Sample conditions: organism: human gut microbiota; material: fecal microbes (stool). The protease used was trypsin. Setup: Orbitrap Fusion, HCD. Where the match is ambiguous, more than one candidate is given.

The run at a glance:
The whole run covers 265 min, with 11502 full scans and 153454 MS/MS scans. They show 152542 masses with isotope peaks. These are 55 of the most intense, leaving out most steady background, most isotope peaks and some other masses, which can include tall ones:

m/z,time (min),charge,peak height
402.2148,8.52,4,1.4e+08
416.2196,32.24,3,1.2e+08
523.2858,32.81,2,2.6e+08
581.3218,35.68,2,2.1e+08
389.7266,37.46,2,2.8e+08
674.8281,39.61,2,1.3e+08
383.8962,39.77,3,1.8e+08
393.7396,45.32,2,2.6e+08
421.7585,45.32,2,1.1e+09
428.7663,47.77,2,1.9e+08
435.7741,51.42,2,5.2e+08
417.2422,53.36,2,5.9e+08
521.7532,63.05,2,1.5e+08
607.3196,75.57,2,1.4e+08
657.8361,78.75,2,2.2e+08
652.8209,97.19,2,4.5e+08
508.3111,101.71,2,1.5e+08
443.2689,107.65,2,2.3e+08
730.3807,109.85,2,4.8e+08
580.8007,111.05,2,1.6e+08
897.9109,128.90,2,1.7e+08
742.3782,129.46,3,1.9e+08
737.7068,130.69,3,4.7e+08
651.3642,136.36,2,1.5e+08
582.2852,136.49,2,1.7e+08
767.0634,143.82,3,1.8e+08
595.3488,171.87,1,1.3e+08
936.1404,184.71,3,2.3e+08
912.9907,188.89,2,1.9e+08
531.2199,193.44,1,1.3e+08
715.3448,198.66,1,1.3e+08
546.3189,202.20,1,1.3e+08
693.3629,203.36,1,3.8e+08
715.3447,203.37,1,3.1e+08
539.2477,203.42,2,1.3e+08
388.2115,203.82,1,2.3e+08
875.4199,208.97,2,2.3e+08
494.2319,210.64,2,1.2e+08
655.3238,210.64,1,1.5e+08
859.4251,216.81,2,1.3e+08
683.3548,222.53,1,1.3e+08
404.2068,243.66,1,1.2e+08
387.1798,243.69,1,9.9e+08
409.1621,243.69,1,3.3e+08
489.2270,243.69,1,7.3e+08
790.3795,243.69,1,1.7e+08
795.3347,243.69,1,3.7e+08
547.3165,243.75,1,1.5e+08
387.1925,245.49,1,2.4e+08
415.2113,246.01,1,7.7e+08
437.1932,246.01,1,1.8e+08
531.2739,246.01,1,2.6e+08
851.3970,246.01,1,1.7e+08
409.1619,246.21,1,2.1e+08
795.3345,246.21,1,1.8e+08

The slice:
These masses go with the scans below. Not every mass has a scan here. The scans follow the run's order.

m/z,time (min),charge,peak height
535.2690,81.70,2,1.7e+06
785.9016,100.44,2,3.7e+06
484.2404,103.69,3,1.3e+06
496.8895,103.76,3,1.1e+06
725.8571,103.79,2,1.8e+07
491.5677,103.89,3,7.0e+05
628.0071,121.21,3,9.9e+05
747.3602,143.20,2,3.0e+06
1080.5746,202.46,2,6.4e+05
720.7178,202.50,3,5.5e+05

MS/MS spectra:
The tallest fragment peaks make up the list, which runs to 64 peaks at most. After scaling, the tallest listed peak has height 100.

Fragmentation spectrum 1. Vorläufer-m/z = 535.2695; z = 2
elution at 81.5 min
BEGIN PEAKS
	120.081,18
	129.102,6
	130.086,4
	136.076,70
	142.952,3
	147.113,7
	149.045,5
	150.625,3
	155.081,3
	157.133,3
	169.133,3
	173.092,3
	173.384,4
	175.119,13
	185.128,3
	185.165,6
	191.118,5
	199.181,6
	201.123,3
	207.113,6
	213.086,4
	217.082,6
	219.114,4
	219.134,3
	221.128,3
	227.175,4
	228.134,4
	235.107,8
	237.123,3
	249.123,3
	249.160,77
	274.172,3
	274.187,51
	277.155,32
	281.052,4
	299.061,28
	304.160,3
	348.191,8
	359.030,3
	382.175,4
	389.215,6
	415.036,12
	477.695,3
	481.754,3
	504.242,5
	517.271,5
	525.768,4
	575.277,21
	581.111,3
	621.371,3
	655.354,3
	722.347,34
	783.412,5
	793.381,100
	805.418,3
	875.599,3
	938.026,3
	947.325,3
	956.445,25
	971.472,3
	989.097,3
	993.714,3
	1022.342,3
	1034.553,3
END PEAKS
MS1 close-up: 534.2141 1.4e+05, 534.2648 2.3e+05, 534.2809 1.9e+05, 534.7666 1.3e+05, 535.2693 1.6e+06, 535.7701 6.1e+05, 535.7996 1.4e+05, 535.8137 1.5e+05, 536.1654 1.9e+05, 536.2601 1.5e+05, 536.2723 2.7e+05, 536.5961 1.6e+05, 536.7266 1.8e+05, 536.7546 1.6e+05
Candidate peptides:
  IYAFADDVR (prob. 99%)
Annotation: 175.119 [y1], 274.187 [y2], 389.215 [y3], 504.242 [y4], 575.277 [y5], 722.347 [y6], 793.381 [y7], 956.445 [y8], 277.155 [b2], 348.191 [b3], 249.160 [a2], 191.118 [internal-AF-CO], 207.113 [internal-YA-CO], 219.114 [internal-AF], 235.107 [internal-YA], 382.175 [internal-YAF], 120.081 [imm F], 136.076 [imm Y]

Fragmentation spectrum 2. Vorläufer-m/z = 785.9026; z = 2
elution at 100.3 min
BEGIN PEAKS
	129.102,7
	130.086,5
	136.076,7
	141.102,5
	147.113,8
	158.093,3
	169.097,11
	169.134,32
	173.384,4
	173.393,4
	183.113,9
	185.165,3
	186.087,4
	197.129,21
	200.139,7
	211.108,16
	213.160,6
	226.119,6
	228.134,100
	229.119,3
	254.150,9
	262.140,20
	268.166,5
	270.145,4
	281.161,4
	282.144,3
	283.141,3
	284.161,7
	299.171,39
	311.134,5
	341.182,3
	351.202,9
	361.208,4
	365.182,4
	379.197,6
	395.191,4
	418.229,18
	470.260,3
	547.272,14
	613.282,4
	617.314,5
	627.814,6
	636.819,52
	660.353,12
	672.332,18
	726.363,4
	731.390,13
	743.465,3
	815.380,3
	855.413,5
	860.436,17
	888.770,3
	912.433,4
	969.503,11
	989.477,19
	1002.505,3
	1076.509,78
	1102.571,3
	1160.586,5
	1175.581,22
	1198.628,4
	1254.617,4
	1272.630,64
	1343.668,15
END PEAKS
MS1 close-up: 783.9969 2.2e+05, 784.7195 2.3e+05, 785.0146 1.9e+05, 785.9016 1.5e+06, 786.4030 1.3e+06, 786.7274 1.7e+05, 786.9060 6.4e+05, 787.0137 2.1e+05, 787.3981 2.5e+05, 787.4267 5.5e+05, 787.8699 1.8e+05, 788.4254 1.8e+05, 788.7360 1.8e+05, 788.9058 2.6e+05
Candidate peptides:
  LNAPVSEEALEGVDK (prob. 99%)
Annotation: 147.113 [y1], 262.140 [y2], 361.208 [y3], 418.229 [y4], 547.272 [y5], 660.353 [y6], 731.390 [y7], 860.436 [y8], 989.477 [y9], 1076.509 [y10], 1175.581 [y11], 1272.630 [y12], 636.819 [y12 2+], 1343.668 [y13], 672.332 [y13 2+], 228.134 [b2], 299.171 [b3], 129.102 [y1-H2O], 130.086 [y1-NH3], 1254.617 [y12-H2O], 627.814 [y12-H2O 2+], 211.108 [b2-NH3], 281.161 [b3-H2O], 282.144 [b3-NH3], 379.197 [b4-NH3], 200.139 [a2], 141.102 [internal-AP-CO], 158.093 [internal-NA-CO], 169.097 [internal-AP], 169.134 [internal-PV-CO], 186.087 [internal-NA], 197.129 [internal-PV], 268.166 [internal-APV], 283.141 [internal-NAP], 284.161 [internal-PVS], 613.282 [internal-PVSEEA]

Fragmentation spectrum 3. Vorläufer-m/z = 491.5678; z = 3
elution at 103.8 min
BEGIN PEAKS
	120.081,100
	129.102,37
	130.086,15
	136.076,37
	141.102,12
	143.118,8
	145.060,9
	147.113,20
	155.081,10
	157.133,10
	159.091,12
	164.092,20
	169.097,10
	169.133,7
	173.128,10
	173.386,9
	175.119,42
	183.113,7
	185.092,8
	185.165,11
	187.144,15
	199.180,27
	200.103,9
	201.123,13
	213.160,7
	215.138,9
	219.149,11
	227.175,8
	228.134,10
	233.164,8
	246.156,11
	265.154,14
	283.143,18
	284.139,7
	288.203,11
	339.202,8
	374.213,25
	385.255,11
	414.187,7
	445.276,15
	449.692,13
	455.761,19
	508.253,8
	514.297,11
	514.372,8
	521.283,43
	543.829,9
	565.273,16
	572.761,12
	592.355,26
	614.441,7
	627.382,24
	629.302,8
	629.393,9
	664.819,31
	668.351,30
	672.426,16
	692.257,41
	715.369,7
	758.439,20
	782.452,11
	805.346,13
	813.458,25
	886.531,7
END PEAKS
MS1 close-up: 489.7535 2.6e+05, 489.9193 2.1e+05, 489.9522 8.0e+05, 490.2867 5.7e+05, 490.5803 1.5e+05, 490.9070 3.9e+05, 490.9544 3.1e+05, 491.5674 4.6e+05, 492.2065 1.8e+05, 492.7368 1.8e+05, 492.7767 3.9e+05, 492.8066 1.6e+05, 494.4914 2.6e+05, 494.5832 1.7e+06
Candidate peptides:
  GSAQNPDIFFQAR, carrying a sodium ion in place of a proton (+21.982 Da) at an undetermined site (prob. 90%)
Annotation: 175.119 [y1], 246.156 [y2], 374.213 [y3], 521.283 [y4], 668.351 [y5], 508.253 [y8 2+], 565.273 [y9 2+], 629.302 [y10 2+], 664.819 [y11 2+], 145.060 [b2], 692.257 [b7], 805.346 [b8], 120.081 [imm F]

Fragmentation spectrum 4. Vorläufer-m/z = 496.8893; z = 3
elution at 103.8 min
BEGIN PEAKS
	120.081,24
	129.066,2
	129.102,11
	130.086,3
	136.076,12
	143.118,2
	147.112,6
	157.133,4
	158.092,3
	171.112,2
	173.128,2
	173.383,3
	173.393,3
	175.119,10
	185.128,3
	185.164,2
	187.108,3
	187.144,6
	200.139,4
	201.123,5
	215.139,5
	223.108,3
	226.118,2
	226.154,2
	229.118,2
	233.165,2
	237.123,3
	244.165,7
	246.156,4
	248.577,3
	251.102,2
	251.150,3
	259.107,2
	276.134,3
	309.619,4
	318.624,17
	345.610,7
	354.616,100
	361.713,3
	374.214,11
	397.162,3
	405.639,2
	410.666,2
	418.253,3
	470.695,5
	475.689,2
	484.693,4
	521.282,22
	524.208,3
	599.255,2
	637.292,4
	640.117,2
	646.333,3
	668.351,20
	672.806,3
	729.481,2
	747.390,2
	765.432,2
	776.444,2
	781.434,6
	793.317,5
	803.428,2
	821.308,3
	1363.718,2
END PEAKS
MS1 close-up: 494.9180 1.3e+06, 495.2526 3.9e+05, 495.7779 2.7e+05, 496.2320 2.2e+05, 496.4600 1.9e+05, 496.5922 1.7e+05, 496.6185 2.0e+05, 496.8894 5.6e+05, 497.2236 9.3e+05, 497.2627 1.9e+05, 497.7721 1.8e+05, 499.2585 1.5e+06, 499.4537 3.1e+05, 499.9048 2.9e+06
Compared with scan 3, this peptide measures about 15.96 Da heavier. Recurring here: scan 3's y1, y2, y3, y4 and y5. Shifted by that mass, divided by the ion's charge: that scan's b8 to 821.308, y11 2+ to 672.806.
Candidate peptides:
  GSAQNPDIFFQAR with a calcium ion in place of two protons (+37.947 Da); the site is not settled (prob. 90%)
Annotation: 175.119 [y1], 246.156 [y2], 374.214 [y3], 521.282 [y4], 668.351 [y5], 781.434 [y6], 672.806 [y11 2+], 821.308 [b8], 158.092 [y1-NH3], 793.317 [a8], 120.081 [imm F]

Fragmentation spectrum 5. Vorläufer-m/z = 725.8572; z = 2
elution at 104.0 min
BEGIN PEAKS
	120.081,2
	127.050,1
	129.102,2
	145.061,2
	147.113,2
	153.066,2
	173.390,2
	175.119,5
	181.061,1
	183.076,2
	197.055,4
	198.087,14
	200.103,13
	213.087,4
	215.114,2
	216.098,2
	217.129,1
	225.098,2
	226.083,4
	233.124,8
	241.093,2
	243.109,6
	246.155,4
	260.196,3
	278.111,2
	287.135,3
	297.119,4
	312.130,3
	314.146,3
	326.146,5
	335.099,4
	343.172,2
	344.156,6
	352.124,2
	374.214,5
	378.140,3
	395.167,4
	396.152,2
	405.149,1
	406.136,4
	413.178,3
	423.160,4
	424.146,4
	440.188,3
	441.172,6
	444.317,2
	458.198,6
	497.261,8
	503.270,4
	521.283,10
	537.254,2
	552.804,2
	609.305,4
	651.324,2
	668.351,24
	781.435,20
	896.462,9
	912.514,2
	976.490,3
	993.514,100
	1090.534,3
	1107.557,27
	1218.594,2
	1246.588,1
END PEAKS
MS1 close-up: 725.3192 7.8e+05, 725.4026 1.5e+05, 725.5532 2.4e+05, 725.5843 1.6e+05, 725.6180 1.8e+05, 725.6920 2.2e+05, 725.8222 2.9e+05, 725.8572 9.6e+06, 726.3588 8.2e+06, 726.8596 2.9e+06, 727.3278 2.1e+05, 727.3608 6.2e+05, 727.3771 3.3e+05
Compared with scan 3, the neutral mass is about 21.98 Da lighter. Recurring here: that scan's b2, y1, y2, y3, y4 and y5. Shifted by that mass, divided by the ion's charge: scan 3's y8 2+ to 497.261.
Candidate peptides:
  GSAQNPDIFFQAR (prob. 99%)
Annotation: 175.119 [y1], 246.155 [y2], 374.214 [y3], 521.283 [y4], 668.351 [y5], 781.435 [y6], 896.462 [y7], 993.514 [y8], 497.261 [y8 2+], 1107.557 [y9], 145.061 [b2], 216.098 [b3], 344.156 [b4], 458.198 [b5], 503.270 [y4-H2O], 651.324 [y5-NH3], 976.490 [y8-NH3], 1090.534 [y9-NH3], 1218.594 [y10-NH3], 609.305 [y10-H2O 2+], 127.050 [b2-H2O], 198.087 [b3-H2O], 326.146 [b4-H2O], 440.188 [b5-H2O], 441.172 [b5-NH3], 200.103 [internal-AQ], 213.087 [internal-PD], 215.114 [internal-QN-CO], 243.109 [internal-QN], 287.135 [internal-SAQ], 314.146 [internal-AQN], 120.081 [imm F]

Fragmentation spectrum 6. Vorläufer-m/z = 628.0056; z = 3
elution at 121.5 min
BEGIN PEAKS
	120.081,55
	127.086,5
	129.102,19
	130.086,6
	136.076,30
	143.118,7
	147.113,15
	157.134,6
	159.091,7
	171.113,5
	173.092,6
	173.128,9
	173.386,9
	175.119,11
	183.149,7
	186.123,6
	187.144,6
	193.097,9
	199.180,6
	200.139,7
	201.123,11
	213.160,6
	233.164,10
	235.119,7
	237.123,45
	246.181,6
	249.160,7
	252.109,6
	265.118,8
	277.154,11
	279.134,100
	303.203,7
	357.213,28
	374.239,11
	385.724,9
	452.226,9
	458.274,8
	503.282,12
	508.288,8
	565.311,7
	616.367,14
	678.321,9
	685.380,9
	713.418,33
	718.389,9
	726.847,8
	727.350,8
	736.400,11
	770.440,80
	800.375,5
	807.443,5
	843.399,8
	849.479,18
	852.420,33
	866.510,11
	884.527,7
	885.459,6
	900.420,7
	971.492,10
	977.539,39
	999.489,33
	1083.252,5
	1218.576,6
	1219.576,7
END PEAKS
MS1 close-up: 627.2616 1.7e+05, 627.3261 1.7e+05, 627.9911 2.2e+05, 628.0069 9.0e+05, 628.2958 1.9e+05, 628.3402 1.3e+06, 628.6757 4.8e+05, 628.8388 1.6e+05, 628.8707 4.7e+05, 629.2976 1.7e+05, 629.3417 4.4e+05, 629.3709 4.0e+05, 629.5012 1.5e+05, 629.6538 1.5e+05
Candidate peptides:
  VTGGHISAEFIGPIEAGVK (prob. 99%)
Annotation: 147.113 [y1], 246.181 [y2], 303.203 [y3], 374.239 [y4], 503.282 [y5], 616.367 [y6], 713.418 [y7], 357.213 [y7 2+], 770.440 [y8], 385.724 [y8 2+], 201.123 [b2], 452.226 [b5], 565.311 [b6], 852.420 [b9], 999.489 [b10], 129.102 [y1-H2O], 130.086 [y1-NH3], 173.128 [a2], 971.492 [a10], 143.118 [internal-IG-CO], 171.113 [internal-IG], 252.109 [internal-GGH], 120.081 [imm F]

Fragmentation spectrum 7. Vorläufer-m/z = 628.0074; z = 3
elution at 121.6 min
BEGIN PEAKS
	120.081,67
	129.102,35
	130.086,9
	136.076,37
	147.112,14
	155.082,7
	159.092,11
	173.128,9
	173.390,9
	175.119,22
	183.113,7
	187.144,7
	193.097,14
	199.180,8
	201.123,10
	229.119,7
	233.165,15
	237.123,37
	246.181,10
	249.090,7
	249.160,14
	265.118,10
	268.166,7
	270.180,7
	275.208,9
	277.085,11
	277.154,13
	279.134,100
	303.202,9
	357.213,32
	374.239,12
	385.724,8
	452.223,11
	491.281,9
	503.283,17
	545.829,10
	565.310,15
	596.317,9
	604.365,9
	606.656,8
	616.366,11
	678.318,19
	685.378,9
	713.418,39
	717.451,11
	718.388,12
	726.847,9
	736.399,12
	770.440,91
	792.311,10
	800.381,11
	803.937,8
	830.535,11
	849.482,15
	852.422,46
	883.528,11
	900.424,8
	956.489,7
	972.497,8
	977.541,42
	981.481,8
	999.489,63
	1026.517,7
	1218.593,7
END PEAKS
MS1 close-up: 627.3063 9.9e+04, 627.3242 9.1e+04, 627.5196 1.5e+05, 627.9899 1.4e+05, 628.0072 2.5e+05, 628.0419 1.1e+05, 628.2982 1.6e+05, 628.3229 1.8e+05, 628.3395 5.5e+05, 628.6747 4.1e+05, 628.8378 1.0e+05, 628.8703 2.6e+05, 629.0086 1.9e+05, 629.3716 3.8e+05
Same precursor as scan 6 and at about the same time. Recurring here: that scan's y3, y4, y5, y6, y7, y7 2+, y8 and y8 2+.
Candidate peptides:
  VTGGHISAEFIGPIEAGVK (prob. 99%)
Annotation: 147.112 [y1], 246.181 [y2], 303.202 [y3], 374.239 [y4], 503.283 [y5], 616.366 [y6], 713.418 [y7], 357.213 [y7 2+], 770.440 [y8], 385.724 [y8 2+], 883.528 [y9], 201.123 [b2], 452.223 [b5], 565.310 [b6], 852.422 [b9], 999.489 [b10], 129.102 [y1-H2O], 130.086 [y1-NH3], 803.937 [y16-H2O 2+], 183.113 [b2-H2O], 981.481 [b10-H2O], 173.128 [a2], 155.082 [internal-GP], 268.166 [internal-IGP], 120.081 [imm F]

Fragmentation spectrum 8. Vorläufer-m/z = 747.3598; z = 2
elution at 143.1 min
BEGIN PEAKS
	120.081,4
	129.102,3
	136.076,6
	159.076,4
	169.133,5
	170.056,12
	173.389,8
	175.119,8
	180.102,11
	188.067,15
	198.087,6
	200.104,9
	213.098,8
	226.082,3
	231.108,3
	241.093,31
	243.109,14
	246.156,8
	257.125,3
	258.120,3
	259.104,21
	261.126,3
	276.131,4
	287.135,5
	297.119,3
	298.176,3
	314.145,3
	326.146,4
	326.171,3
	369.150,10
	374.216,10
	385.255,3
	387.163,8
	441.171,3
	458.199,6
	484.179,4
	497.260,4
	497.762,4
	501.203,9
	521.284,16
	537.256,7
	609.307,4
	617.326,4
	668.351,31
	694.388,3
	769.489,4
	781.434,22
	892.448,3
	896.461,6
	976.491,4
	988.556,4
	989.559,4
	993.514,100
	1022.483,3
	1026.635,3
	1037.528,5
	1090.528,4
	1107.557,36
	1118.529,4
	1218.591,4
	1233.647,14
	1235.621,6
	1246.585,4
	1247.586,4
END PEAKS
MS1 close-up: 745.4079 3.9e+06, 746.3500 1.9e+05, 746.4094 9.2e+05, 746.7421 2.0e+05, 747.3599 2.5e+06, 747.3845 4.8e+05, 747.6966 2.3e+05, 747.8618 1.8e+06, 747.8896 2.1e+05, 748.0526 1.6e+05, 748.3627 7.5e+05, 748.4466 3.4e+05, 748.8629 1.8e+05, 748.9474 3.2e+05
Relative to scan 5, the neutral mass is about 43.01 Da heavier. Recurring here: that scan's y3, y4, y5, y6, y7, y8, y8 2+ and y9. Shifted by that mass: scan 5's b2 to 188.067, b3 to 259.104, b4 to 387.163, b5 to 501.203.
Candidate peptides:
  [+43.0058]-GSAQNPDIFFQAR (prob. 75%)
Annotation: 175.119 [y1], 246.156 [y2], 374.216 [y3], 521.284 [y4], 668.351 [y5], 781.434 [y6], 896.461 [y7], 993.514 [y8], 497.260 [y8 2+], 1107.557 [y9], 1235.621 [y10], 188.067 [b2], 259.104 [b3], 387.163 [b4], 501.203 [b5], 976.491 [y8-NH3], 1090.528 [y9-NH3], 1218.591 [y10-NH3], 609.307 [y10-H2O 2+], 170.056 [b2-H2O], 241.093 [b3-H2O], 369.150 [b4-H2O], 484.179 [b5-NH3], 231.108 [a3], 159.076 [internal-SA], 200.104 [internal-AQ], 243.109 [internal-QN], 287.135 [internal-SAQ], 314.145 [internal-AQN], 326.171 [internal-PDI], 120.081 [imm F], 497.762 [y8 2+ 13C]

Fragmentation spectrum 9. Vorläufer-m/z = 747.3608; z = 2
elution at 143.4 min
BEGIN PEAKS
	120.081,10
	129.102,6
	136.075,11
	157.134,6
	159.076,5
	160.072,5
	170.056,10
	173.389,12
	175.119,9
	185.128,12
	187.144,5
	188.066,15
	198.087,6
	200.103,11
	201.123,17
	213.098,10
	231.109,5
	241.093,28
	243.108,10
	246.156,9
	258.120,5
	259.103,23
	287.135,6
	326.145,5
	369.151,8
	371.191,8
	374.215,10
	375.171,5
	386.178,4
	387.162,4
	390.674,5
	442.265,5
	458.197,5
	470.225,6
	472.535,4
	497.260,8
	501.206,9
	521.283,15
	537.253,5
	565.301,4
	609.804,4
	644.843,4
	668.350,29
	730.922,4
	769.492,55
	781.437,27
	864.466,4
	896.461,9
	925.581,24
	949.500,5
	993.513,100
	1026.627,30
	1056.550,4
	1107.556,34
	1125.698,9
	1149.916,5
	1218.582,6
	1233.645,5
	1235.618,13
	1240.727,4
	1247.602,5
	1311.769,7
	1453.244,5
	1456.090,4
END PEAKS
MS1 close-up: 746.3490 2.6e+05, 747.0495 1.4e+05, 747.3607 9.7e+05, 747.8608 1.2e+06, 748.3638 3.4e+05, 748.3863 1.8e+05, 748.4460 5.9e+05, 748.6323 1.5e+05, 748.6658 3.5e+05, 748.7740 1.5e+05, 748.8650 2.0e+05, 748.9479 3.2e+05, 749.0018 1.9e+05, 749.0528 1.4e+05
Relative to scan 5, this peptide measures about 43.01 Da heavier. Shared peaks include scan 5's y3, y4, y5, y6, y7, y8, y8 2+ and y9. Moved by the same mass: scan 5's b2 to 188.066, b3 to 259.103, b4 to 387.162, b5 to 501.206.
Candidate peptides:
  [+43.0058]-GSAQNPDIFFQAR (prob. 85%)
Annotation: 175.119 [y1], 246.156 [y2], 374.215 [y3], 521.283 [y4], 668.350 [y5], 781.437 [y6], 896.461 [y7], 993.513 [y8], 497.260 [y8 2+], 1107.556 [y9], 1235.618 [y10], 188.066 [b2], 259.103 [b3], 387.162 [b4], 501.206 [b5], 1218.582 [y10-NH3], 609.804 [y10-NH3 2+], 170.056 [b2-H2O], 241.093 [b3-H2O], 369.151 [b4-H2O], 160.072 [a2], 231.109 [a3], 159.076 [internal-SA], 200.103 [internal-AQ], 243.108 [internal-QN], 287.135 [internal-SAQ], 120.081 [imm F]

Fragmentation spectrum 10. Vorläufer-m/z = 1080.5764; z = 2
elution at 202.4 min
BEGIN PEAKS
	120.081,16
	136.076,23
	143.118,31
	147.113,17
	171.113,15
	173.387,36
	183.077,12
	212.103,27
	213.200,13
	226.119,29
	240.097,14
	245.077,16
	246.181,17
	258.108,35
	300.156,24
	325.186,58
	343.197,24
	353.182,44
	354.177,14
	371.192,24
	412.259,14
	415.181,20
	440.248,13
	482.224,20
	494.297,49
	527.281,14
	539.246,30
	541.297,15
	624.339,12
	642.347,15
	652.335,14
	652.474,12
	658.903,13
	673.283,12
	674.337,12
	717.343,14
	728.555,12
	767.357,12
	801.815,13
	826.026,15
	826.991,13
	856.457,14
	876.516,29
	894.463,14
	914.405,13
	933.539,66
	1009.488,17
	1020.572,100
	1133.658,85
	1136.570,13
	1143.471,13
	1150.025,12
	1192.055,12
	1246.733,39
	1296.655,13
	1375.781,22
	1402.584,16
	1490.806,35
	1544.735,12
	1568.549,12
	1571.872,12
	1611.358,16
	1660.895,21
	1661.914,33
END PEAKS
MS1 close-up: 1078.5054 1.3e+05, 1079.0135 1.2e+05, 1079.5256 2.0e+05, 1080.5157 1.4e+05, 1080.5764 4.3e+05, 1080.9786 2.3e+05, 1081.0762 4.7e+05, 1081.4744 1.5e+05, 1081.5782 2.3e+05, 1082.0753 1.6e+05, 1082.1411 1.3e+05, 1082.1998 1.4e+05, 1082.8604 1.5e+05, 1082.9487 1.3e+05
Candidate peptides:
  EAGIEGLDEILSGPTAITFVK (prob. 99%)
Annotation: 147.113 [y1], 246.181 [y2], 494.297 [y4], 876.516 [y8], 933.539 [y9], 1020.572 [y10], 1133.658 [y11], 1246.733 [y12], 1375.781 [y13], 1490.806 [y14], 258.108 [b3], 371.192 [b4], 914.405 [b9], 183.077 [b2-H2O], 240.097 [b3-H2O], 353.182 [b4-H2O], 482.224 [b5-H2O], 539.246 [b6-H2O], 652.335 [b7-H2O], 767.357 [b8-H2O], 1009.488 [b10-H2O], 343.197 [a4], 143.118 [internal-GI-CO], 171.113 [internal-GI], 245.077 [internal-DE], 300.156 [internal-GIE], 415.181 [internal-EGLD], 120.081 [imm F]

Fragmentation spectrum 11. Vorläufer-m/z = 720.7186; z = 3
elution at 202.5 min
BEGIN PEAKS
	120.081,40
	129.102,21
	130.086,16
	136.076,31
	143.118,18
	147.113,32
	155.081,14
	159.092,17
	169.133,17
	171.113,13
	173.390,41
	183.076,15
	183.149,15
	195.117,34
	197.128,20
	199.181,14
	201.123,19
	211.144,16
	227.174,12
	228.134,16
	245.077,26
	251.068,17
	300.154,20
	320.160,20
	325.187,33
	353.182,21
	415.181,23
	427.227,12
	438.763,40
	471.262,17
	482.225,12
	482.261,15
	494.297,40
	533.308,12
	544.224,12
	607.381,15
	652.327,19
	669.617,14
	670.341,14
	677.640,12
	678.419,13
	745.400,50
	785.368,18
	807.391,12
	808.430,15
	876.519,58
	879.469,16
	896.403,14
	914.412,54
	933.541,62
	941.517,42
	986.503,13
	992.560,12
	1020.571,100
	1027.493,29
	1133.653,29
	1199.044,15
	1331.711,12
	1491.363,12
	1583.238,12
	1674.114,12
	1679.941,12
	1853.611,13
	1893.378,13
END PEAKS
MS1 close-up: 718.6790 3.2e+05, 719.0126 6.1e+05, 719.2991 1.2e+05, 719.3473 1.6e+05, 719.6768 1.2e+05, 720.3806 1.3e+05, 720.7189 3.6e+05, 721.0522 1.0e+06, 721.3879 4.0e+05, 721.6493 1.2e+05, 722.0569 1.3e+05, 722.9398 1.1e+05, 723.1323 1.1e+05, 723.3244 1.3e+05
Same neutral mass as scan 10, at another charge and at about the same time. Shared peaks include that scan's b9, y1, y4, y8, y9, y10 and y11.
Candidate peptides:
  EAGIEGLDEILSGPTAITFVK (prob. 99%)
Annotation: 147.113 [y1], 197.128 [y3 2+], 494.297 [y4], 607.381 [y5], 678.419 [y6], 876.519 [y8], 438.763 [y8 2+], 933.541 [y9], 1020.571 [y10], 1133.653 [y11], 670.341 [b7], 785.368 [b8], 914.412 [b9], 1027.493 [b10], 129.102 [y1-H2O], 130.086 [y1-NH3], 183.076 [b2-H2O], 353.182 [b4-H2O], 482.225 [b5-H2O], 652.327 [b7-H2O], 896.403 [b9-H2O], 143.118 [internal-GI-CO], 155.081 [internal-GP], 171.113 [internal-GI], 199.181 [internal-IL-CO], 201.123 [internal-LS], 227.174 [internal-IL], 245.077 [internal-DE], 300.154 [internal-GIE], 415.181 [internal-EGLD], 120.081 [imm F]

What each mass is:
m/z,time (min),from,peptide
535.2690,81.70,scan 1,IYAFADDVR
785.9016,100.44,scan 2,LNAPVSEEALEGVDK
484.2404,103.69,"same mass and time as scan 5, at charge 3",GSAQNPDIFFQAR
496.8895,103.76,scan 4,"GSAQNPDIFFQAR and a calcium ion in place of two protons (+37.947 Da), position not fixed by the fragments"
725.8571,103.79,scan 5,GSAQNPDIFFQAR
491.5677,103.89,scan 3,GSAQNPDIFFQAR + a sodium ion in place of a proton (+21.982 Da) (site open)
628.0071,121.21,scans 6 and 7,VTGGHISAEFIGPIEAGVK
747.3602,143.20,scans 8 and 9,[+43.0058]-GSAQNPDIFFQAR
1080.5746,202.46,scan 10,EAGIEGLDEILSGPTAITFVK
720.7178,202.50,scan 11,EAGIEGLDEILSGPTAITFVK